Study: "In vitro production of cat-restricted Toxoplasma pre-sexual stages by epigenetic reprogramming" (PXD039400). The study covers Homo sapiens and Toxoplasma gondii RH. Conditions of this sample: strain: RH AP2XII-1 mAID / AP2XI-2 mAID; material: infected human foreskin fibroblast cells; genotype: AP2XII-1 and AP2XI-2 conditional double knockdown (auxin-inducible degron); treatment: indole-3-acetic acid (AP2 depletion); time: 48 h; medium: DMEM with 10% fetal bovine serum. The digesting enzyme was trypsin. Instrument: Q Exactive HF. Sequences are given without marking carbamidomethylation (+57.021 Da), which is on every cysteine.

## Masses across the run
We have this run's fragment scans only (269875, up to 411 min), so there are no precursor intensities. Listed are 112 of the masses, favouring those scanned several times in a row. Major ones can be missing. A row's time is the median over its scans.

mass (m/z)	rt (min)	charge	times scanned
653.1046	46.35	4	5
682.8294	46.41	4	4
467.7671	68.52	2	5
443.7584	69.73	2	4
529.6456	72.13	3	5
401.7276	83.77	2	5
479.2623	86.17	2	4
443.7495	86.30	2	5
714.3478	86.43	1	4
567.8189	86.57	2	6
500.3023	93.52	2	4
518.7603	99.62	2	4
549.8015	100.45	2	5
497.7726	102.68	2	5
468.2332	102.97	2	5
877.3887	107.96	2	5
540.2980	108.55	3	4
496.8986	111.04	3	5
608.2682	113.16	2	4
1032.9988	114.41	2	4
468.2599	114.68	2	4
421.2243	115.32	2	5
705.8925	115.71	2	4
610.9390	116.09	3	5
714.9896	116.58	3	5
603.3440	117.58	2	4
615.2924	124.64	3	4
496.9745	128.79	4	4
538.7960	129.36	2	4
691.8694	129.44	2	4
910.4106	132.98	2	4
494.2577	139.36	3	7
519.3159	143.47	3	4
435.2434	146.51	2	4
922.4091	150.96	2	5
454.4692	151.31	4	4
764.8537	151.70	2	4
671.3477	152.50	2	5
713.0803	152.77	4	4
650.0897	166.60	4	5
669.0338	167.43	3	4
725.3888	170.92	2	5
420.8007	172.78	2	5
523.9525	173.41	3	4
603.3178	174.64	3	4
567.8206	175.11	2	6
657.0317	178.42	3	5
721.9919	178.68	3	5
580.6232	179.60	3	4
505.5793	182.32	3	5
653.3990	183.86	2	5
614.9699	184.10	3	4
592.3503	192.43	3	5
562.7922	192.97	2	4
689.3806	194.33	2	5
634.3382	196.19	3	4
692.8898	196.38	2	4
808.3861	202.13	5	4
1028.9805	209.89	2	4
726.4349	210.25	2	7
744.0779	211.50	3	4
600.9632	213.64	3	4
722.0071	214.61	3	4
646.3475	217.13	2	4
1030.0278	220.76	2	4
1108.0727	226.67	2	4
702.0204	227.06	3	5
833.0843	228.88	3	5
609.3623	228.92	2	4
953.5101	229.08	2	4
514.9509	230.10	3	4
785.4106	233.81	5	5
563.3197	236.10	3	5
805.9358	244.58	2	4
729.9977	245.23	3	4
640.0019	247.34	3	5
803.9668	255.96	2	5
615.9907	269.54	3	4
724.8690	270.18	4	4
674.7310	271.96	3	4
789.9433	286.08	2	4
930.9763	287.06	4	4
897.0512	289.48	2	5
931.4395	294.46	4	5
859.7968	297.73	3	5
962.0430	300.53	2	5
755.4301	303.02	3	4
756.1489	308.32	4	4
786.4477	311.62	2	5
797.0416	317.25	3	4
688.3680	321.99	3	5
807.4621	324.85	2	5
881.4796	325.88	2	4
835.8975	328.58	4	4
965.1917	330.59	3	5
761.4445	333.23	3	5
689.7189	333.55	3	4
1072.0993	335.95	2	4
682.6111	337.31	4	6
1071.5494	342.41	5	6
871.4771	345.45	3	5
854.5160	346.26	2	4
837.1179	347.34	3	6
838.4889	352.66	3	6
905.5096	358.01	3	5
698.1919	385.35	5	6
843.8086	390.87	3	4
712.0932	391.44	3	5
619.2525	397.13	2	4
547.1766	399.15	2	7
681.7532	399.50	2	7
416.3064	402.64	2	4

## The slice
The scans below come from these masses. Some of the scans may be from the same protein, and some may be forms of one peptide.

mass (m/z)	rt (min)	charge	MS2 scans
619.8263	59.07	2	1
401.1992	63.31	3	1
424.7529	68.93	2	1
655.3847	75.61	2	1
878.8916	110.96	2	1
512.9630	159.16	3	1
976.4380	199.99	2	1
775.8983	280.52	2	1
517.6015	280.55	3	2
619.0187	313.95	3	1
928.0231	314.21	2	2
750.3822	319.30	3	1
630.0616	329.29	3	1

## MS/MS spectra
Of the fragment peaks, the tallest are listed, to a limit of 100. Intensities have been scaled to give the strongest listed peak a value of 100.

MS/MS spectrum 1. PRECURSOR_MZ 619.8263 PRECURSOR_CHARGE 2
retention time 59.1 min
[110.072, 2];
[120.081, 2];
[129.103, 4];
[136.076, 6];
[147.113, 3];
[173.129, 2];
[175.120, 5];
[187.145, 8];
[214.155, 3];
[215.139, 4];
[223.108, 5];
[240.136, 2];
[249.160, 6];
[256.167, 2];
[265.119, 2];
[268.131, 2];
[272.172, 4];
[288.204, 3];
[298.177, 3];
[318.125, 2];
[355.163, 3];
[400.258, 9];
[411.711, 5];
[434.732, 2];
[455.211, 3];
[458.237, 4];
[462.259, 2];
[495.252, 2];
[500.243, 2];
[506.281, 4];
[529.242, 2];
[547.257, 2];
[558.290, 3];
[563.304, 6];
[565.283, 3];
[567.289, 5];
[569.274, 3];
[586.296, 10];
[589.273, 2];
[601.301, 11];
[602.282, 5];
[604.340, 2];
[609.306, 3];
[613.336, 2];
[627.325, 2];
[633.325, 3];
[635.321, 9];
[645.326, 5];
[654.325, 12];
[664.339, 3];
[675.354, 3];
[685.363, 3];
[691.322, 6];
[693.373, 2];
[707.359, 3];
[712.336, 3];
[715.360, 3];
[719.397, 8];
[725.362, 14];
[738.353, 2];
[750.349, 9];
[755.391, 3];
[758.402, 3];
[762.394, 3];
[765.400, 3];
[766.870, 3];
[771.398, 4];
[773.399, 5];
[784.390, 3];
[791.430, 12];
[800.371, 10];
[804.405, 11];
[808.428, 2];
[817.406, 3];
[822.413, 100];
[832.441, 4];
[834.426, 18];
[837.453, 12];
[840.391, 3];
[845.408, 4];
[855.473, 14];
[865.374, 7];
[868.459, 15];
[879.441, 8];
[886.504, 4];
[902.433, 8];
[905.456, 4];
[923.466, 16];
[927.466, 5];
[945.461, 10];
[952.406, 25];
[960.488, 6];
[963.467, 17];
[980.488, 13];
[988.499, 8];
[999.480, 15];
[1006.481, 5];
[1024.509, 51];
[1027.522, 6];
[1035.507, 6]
Possible peptides: {"TLTTPASGFSTR": 0.99}
Source protein: HEAT repeat-containing protein 1 (TGRH88_050540, A0A7J6JY25, Toxoplasma gondii)
Annotation:
120.081  Imm-F
175.120  y1
187.145  a2
215.139  b2
298.177  b3-H2O
411.711  y8(2+)
547.257  PASGFS internal
567.289  y5
654.325  y6
725.362  y7
804.405  y8-H2O
822.413  y8
905.456  y9-H2O
923.466  y9
945.461  b10-H2O
1024.509  y10

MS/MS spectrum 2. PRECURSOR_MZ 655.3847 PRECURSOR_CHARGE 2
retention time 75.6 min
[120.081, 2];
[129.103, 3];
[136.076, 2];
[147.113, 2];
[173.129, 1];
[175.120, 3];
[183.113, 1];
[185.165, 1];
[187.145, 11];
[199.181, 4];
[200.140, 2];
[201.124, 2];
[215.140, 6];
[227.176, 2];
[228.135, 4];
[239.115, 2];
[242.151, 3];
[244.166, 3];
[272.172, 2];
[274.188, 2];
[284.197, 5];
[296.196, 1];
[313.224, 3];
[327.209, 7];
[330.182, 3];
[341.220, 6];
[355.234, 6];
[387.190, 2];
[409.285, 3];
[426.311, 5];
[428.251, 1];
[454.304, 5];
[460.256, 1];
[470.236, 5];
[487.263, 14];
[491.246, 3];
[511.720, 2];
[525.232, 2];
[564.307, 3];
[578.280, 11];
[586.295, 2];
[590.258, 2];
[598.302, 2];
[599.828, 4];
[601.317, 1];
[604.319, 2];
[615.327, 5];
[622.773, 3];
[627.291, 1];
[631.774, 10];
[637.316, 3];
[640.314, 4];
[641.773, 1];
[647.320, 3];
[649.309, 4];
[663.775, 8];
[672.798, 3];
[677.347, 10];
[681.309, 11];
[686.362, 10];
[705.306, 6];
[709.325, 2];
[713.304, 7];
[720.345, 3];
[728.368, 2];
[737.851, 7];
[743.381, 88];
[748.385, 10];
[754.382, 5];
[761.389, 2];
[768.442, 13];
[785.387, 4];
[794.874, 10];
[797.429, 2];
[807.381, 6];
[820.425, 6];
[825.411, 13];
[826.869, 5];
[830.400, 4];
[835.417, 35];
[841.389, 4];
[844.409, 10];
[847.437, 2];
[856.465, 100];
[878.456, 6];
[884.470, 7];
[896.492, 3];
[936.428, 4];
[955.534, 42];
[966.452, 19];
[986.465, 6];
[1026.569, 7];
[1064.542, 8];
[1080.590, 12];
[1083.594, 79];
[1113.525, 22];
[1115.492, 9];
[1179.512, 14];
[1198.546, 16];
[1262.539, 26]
Possible peptides: {"LLGAVIGAQPQSR": 0.99}
Source protein: HEAT repeat-containing protein 1 (TGRH88_050540, A0A7J6JY25, Toxoplasma gondii)
Annotation:
175.120  y1
199.181  a2
227.176  b2
228.135  GAV internal
242.151  LGA internal
284.197  b3
341.220  LGAV internal
355.234  b4
426.311  a5
454.304  b5
470.236  y4-NH3
487.263  y4
598.302  y5-NH3
615.327  y5
686.362  y6
743.381  y7
856.465  y8
955.534  y9
1026.569  y10
1083.594  y11

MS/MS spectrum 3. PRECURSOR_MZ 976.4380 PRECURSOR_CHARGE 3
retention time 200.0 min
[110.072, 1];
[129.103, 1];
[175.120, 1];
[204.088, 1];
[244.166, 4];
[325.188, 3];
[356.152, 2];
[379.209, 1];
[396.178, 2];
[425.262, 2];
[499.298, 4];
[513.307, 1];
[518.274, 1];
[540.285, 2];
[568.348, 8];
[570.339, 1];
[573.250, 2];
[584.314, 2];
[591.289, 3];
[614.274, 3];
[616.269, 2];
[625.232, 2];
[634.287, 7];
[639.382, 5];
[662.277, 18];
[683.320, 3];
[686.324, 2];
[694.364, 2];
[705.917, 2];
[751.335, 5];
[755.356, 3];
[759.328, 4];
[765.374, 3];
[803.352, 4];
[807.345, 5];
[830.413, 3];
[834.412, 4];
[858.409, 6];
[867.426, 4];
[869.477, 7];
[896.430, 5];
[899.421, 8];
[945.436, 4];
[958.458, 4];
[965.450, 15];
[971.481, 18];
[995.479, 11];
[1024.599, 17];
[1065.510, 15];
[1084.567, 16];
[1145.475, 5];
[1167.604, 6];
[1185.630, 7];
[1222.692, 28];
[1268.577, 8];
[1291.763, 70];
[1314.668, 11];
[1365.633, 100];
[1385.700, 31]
Possible peptides: unknown

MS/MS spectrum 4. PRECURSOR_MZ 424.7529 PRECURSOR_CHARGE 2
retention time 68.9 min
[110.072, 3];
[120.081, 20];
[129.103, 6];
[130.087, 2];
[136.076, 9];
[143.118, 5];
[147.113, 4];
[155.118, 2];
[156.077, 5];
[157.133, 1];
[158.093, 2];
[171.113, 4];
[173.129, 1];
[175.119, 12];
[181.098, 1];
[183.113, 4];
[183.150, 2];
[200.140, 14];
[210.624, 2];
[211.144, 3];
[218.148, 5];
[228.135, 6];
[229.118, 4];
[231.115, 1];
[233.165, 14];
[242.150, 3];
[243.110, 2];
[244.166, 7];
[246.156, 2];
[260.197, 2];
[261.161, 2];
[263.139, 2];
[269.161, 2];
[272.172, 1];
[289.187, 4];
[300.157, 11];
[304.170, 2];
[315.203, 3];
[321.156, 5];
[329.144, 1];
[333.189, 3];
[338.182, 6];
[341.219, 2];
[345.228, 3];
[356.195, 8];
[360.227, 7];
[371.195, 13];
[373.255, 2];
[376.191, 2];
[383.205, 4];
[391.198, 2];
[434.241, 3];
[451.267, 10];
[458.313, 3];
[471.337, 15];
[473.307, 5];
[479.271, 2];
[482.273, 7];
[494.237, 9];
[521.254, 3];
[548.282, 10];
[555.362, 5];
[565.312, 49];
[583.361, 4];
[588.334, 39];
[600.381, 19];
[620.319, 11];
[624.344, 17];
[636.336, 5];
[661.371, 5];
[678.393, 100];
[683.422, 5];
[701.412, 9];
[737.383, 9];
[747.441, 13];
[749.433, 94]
Possible peptides: {"VALNLYR": 0.99}
Source protein: DUF775 domain protein (TGVEG_236030, A0A125YSM8, Toxoplasma gondii)
Annotation:
136.076  Imm-Y
143.118  a2
158.093  y1-NH3
171.113  b2
175.119  y1
200.140  LN-CO internal
228.135  LN internal
321.156  y2-NH3
338.182  y2
341.219  LNL internal
391.198  NLY internal
434.241  y3-NH3
451.267  y3
548.282  y4-NH3
565.312  y4
661.371  y5-NH3
678.393  y5
749.433  y6

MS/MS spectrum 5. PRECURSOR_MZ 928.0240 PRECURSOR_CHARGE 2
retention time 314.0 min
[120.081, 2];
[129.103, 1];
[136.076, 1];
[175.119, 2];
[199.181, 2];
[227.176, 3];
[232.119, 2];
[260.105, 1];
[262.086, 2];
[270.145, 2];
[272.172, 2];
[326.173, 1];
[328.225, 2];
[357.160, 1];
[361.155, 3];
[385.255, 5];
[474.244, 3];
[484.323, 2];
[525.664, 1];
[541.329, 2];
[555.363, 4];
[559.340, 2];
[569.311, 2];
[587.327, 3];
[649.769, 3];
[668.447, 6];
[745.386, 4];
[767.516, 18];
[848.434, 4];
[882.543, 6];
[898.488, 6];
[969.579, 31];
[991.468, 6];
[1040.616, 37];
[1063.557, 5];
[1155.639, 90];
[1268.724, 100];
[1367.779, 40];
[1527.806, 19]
Possible peptides: {"LLTCVLDASDVLAVLPR": 0.99}
Source protein: HEAT repeat-containing protein 1 (TGRH88_050540, A0A7J6JY25, Toxoplasma gondii)
Annotation:
175.119  y1
199.181  a2
227.176  b2
260.105  CV internal
262.086  TC internal
272.172  y2
328.225  b3
361.155  TCV internal
385.255  y3
484.323  y4
555.363  y5
569.311  b5-H2O
587.327  b5
668.447  y6
767.516  y7
882.543  y8
969.579  y9
1040.616  y10
1155.639  y11
1268.724  y12
1367.779  y13
1527.806  y14

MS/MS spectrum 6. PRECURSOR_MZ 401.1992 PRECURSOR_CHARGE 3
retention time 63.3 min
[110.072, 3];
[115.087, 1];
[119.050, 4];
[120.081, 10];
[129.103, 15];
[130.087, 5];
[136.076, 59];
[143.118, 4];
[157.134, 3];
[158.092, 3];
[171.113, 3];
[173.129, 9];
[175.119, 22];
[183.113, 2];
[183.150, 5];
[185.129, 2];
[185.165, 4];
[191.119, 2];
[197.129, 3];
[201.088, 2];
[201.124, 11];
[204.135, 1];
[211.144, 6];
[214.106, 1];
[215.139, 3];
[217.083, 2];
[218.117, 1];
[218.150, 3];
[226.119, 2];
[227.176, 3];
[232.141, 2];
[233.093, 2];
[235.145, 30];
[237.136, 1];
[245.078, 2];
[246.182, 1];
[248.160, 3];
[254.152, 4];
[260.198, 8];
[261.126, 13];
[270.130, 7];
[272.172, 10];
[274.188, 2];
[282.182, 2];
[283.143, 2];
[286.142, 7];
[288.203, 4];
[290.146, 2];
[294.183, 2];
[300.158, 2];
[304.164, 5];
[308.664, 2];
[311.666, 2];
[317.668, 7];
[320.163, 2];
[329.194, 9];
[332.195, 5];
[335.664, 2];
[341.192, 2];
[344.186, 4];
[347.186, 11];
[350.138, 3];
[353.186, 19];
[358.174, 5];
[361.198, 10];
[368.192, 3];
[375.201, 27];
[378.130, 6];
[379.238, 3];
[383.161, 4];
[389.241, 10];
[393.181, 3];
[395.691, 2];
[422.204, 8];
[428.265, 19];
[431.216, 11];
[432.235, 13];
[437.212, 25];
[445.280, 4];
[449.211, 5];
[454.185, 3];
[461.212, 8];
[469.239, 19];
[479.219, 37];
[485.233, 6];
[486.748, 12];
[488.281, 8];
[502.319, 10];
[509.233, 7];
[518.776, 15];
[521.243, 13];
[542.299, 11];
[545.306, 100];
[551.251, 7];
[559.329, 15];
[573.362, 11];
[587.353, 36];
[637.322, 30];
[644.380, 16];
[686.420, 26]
Possible peptides: no confident match

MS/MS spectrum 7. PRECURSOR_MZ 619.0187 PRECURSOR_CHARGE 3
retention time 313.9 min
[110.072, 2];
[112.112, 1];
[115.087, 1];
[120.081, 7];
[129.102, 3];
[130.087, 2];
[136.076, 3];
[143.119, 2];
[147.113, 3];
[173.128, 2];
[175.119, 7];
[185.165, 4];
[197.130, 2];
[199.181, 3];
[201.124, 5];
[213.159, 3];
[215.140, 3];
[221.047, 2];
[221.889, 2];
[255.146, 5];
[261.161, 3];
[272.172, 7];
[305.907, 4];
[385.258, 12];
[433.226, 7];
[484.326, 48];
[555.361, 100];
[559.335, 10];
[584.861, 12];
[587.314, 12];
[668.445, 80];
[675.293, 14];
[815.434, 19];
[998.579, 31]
The same neutral mass as scan 5, in a different charge state and at about the same time. Shared peaks include that scan's y1, y2, y3, y4, y5 and y6.
Possible peptides: {"LLTCVLDASDVLAVLPR": 0.98}
Source protein: HEAT repeat-containing protein 1 (TGRH88_050540, A0A7J6JY25, Toxoplasma gondii)
Annotation:
175.119  y1
185.165  VL-CO internal
197.130  LT-H2O internal
199.181  a2
213.159  VL internal
215.140  LT internal
255.146  y2-NH3
272.172  y2
385.258  y3
484.326  y4
555.361  y5
668.445  y6
815.434  b7

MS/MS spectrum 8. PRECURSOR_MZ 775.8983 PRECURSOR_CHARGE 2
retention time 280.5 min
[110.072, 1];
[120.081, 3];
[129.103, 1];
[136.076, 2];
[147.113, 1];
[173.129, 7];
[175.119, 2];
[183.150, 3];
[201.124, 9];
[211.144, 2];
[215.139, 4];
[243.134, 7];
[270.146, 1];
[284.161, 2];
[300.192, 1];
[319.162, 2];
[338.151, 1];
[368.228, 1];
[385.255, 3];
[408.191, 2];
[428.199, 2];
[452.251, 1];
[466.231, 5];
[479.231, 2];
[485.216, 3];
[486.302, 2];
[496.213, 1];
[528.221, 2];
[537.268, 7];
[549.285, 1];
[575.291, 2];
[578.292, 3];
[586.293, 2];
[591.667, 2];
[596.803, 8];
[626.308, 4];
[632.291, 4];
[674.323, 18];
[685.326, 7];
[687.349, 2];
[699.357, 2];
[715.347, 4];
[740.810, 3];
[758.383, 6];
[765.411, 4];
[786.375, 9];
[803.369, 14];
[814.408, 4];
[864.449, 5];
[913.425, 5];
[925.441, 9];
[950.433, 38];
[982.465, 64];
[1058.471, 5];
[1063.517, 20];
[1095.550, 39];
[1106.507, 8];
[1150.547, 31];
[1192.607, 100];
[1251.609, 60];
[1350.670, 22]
Possible peptides: {"SLVTSLFEHAFGDK": 0.99}
Source protein: HEAT repeat-containing protein 1 (TGRH88_050540, A0A7J6JY25, Toxoplasma gondii)
Annotation:
110.072  Imm-H
120.081  Imm-F
129.103  y1-H2O
147.113  y1
173.129  a2
201.124  b2
300.192  b3
319.162  y3
466.231  y4
485.216  FEHA internal
537.268  y5
626.308  y11(2+)
674.323  y6
803.369  y7
950.433  y8
1063.517  y9
1150.547  y10
1251.609  y11
1350.670  y12

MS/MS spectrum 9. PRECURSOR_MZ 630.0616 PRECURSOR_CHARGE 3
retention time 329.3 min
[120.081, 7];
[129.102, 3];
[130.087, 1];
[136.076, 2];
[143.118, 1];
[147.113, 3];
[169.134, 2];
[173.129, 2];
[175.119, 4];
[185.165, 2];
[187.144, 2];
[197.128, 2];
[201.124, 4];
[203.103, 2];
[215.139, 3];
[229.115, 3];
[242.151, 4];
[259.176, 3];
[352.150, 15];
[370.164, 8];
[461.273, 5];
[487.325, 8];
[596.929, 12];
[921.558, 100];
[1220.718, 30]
Possible peptides: {"LQATITLLLPSLHGLLGK": 0.60, "something unlisted": 0.40}
Source protein: HEAT repeat-containing protein 1 (TGRH88_050540, A0A7J6JY25, Toxoplasma gondii), if the peptide is right
Annotation:
129.102  y1-H2O
130.087  y1-NH3
147.113  y1
173.129  SL-CO internal
187.144  TI-CO internal
197.128  TI-H2O internal
201.124  SL internal
215.139  TI internal
242.151  b2
461.273  y9(2+)
487.325  y5
921.558  y9

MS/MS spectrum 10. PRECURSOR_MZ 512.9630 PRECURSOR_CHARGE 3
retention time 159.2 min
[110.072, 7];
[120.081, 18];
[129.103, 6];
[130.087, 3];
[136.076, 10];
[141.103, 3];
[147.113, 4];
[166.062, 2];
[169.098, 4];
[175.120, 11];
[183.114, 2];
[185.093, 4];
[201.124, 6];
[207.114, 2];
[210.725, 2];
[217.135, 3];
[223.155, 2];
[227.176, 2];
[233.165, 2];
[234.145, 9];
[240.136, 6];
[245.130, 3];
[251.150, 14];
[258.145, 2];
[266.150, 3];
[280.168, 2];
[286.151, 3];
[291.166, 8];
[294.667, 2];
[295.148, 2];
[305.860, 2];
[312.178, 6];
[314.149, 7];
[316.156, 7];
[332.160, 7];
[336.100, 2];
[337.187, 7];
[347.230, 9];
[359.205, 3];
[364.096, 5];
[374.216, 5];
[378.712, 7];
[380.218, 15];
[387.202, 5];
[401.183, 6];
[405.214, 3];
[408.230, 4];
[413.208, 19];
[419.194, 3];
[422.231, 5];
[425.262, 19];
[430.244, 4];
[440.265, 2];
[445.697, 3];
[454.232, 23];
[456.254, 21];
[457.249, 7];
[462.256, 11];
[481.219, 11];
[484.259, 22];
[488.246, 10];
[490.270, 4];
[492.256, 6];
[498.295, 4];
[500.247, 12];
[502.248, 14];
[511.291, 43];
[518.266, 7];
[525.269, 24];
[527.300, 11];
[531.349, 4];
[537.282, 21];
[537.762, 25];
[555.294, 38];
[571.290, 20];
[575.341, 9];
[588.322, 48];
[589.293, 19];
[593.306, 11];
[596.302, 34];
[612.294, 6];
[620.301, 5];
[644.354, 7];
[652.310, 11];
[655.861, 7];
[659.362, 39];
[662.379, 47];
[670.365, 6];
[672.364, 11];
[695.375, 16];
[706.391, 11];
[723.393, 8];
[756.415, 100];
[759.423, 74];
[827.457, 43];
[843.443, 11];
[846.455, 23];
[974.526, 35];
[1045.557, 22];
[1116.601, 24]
Possible peptides: {"LLPPAAFAPAYLHR": 0.99}
Source protein: HEAT repeat-containing protein 1 (TGRH88_050540, A0A7J6JY25, Toxoplasma gondii)
Annotation:
110.072  Imm-H
120.081  Imm-F
136.076  Imm-Y
175.120  y1
227.176  b2
240.136  PAA internal
266.150  PPA internal
286.151  y4-NH3(2+)
294.667  y4(2+)
295.148  y2-NH3
312.178  y2
332.160  PAY internal
337.187  PPAA internal
378.712  y6(2+)
387.202  PAAF internal
408.230  y3-NH3
425.262  y3
484.259  PPAAF internal
555.294  PPAAFA internal
588.322  y4
655.861  y12(2+)
659.362  y5
756.415  y6
827.457  y7
974.526  y8
1045.557  y9
1116.601  y10
Apparently also in the isolation window: LHNDLIHCAFQVAAYGSK, charge 4, m/z 511.76; its peaks: y1 147.113, y2 234.145, b2 251.150, y3 291.166, y4 454.232, y5 525.269, b5 593.306, y6 596.302, y7 695.375, b6 706.391, b7 843.443

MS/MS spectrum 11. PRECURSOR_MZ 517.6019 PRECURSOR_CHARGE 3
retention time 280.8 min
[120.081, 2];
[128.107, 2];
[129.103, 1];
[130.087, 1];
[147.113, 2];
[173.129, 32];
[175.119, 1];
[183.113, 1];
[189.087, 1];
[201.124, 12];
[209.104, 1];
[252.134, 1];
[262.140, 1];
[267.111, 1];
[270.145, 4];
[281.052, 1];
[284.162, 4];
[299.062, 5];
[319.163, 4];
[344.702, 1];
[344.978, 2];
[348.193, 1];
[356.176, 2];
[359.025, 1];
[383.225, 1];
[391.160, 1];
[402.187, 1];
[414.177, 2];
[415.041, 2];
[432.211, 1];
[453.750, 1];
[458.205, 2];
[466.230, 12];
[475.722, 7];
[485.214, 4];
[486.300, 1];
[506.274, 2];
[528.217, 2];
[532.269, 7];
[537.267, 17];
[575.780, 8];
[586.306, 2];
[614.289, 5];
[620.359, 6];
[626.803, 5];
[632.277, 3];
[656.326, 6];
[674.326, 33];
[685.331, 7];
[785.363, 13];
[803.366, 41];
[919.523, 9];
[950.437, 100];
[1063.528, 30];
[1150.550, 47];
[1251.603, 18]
The same neutral mass as scan 8, at another charge and at about the same time. Recurring here: that scan's y4, y5, y6, y7, y8, y9, y10 and y11.
Possible peptides: {"SLVTSLFEHAFGDK": 0.99}
Source protein: HEAT repeat-containing protein 1 (TGRH88_050540, A0A7J6JY25, Toxoplasma gondii)
Annotation:
120.081  Imm-F
129.103  y1-H2O
130.087  y1-NH3
147.113  y1
173.129  a2
183.113  b2-H2O
189.087  TS internal
201.124  b2
209.104  HA internal
262.140  y2
267.111  EH internal
319.163  y3
348.193  SLF internal
383.225  b4-H2O
391.160  AFGD internal
402.187  y7(2+)
414.177  FEH internal
466.230  y4
475.722  y8(2+)
485.214  FEHA internal
532.269  y9(2+)
537.267  y5
575.780  y10(2+)
674.326  y6
785.363  y7-H2O
803.366  y7
950.437  y8
1063.528  y9
1150.550  y10
1251.603  y11

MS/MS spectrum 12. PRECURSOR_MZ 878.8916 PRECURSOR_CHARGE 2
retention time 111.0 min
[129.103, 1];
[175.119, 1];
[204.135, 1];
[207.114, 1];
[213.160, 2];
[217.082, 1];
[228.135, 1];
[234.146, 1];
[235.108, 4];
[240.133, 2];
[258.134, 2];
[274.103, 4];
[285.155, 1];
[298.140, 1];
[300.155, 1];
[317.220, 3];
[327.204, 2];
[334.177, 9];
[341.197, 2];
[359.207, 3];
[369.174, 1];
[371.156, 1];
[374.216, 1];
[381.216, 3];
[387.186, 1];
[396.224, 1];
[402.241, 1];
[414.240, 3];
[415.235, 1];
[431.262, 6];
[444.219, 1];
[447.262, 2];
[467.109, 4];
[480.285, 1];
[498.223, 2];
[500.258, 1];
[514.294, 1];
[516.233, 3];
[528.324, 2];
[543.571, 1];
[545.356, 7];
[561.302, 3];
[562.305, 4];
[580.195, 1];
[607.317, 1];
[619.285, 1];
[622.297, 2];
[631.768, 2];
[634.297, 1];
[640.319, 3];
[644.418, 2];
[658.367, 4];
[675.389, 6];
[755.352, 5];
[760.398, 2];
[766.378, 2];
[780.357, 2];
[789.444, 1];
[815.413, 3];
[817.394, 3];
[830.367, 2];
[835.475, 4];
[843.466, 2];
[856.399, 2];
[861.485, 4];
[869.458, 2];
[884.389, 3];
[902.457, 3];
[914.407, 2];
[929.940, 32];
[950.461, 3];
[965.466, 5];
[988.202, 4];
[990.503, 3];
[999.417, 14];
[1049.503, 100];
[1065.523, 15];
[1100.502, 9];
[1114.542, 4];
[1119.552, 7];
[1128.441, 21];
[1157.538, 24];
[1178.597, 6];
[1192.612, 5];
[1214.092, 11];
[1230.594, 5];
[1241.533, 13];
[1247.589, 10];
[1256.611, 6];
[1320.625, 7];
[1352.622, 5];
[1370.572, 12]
Possible peptides: {"SEGLEIEDEDCVFSK": 0.90}
Source protein: HEAT repeat-containing protein 1 (TGRH88_050540, A0A7J6JY25, Toxoplasma gondii)
Annotation:
129.103  y1-H2O
217.082  b2
234.146  y2
274.103  b3
369.174  b4-H2O
381.216  y3
387.186  b4
480.285  y4
498.223  b5-H2O
516.233  b5
622.297  y5-H2O
640.319  y5
755.352  y6
884.389  y7
999.417  y8
1128.441  y9
1241.533  y10
1370.572  y11

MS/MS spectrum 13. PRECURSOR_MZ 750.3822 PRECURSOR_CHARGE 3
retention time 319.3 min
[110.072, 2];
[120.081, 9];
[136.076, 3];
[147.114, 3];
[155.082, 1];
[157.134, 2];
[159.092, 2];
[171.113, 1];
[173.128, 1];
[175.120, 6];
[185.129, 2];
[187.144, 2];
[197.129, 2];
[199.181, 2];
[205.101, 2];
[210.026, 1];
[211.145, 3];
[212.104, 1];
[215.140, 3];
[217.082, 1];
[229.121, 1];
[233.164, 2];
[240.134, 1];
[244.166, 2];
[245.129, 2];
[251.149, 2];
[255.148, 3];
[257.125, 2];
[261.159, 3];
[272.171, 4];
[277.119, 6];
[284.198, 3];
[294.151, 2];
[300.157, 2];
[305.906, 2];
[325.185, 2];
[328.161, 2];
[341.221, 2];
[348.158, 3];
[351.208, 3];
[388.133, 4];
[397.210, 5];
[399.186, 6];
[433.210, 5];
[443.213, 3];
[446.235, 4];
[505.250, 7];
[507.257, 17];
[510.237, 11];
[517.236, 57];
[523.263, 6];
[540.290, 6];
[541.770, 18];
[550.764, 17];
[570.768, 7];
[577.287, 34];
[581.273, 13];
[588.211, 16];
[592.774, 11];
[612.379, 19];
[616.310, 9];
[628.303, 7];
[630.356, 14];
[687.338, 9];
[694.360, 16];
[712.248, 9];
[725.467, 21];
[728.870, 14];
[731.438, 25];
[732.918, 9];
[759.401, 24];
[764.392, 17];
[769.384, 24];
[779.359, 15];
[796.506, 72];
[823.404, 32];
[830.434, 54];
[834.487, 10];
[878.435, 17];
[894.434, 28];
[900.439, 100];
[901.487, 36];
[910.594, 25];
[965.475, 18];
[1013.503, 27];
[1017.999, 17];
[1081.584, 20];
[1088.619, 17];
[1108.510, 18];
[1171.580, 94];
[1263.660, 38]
Possible peptides: {"ERPAVDTMLSALAAELATSM[+15.9949]R": 0.99}
Source protein: HEAT repeat-containing protein 1 (TGRH88_050540, A0A7J6JY25, Toxoplasma gondii)
Annotation:
175.120  y1
205.101  y3(2+)
433.210  TMLS internal
446.235  y4-CH4SO
507.257  b9(2+)
510.237  y4
541.770  b10-H2O(2+)
550.764  b10(2+)
577.287  b11-H2O(2+)
581.273  y5
630.356  y6-CH4SO
694.360  y6
759.401  y7-CH4SO
769.384  b7
823.404  y7
830.434  y8-CH4SO
894.434  y8
900.439  b8
965.475  y9
1013.503  b9
1171.580  b11

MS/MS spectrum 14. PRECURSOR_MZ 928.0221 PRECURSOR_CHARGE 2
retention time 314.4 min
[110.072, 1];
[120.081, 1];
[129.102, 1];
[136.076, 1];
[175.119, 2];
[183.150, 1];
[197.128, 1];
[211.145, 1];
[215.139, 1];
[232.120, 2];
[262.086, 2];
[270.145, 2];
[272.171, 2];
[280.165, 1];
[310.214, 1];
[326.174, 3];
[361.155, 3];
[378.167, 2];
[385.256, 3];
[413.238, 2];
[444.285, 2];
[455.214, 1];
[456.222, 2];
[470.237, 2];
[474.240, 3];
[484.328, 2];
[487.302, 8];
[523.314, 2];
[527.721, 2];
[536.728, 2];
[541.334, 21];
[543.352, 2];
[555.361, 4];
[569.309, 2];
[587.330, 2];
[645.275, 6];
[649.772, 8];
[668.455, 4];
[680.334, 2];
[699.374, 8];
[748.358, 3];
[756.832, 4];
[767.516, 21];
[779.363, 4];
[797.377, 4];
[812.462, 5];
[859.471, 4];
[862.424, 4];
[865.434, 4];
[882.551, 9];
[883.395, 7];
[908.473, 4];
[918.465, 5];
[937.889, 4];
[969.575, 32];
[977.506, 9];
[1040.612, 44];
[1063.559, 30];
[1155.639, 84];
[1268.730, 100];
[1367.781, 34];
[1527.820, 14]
The same precursor as scan 5 and at about the same time. The peaks in common include scan 5's y7, y8, y9, y10, y11, y12, y13 and y14.
Possible peptides: {"LLTCVLDASDVLAVLPR": 0.95}
Source protein: HEAT repeat-containing protein 1 (TGRH88_050540, A0A7J6JY25, Toxoplasma gondii)
Annotation:
175.119  y1
183.150  LP-CO internal
197.128  LT-H2O internal
211.145  LP internal
215.139  LT internal
262.086  TC internal
272.171  y2
310.214  b3-H2O
361.155  TCV internal
385.256  y3
474.240  LTCV internal
484.328  y4
555.361  y5
569.309  b5-H2O
587.330  b5
668.455  y6
767.516  y7
882.551  y8
969.575  y9
1040.612  y10
1155.639  y11
1268.730  y12
1367.781  y13
1527.820  y14

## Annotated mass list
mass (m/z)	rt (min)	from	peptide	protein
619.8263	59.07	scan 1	TLTTPASGFSTR	HEAT repeat-containing protein 1 (A0A7J6JY25)
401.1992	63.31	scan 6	unlabelled	-
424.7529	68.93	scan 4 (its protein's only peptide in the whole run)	VALNLYR	DUF775 domain protein (A0A125YSM8) (rests on one peptide)
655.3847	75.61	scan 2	LLGAVIGAQPQSR	HEAT repeat-containing protein 1 (A0A7J6JY25)
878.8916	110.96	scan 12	SEGLEIEDEDCVFSK	HEAT repeat-containing protein 1 (A0A7J6JY25)
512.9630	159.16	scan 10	LLPPAAFAPAYLHR	HEAT repeat-containing protein 1 (A0A7J6JY25)
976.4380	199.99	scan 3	unlabelled	-
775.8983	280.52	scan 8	SLVTSLFEHAFGDK	HEAT repeat-containing protein 1 (A0A7J6JY25)
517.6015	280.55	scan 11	SLVTSLFEHAFGDK	HEAT repeat-containing protein 1 (A0A7J6JY25)
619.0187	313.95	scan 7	LLTCVLDASDVLAVLPR	HEAT repeat-containing protein 1 (A0A7J6JY25)
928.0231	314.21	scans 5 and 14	LLTCVLDASDVLAVLPR	HEAT repeat-containing protein 1 (A0A7J6JY25)
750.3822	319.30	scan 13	ERPAVDTMLSALAAELATSM[+15.9949]R	HEAT repeat-containing protein 1 (A0A7J6JY25)
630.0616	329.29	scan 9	LQATITLLLPSLHGLLGK (uncertain)	HEAT repeat-containing protein 1 (A0A7J6JY25), if the peptide is right

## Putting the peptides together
- Scans 1, 2, 5, 7, 8, 10, 11, 12, 13 and 14: 7 peptides of HEAT repeat-containing protein 1 (TGRH88_050540, A0A7J6JY25, Toxoplasma gondii). These scans cover residues 3101-3121, 3163-3177, 3191-3203, 3347-3360, 3449-3460, 3575-3591 and 3637-3650 of its 3738 residues. Scan 9 may belong here too.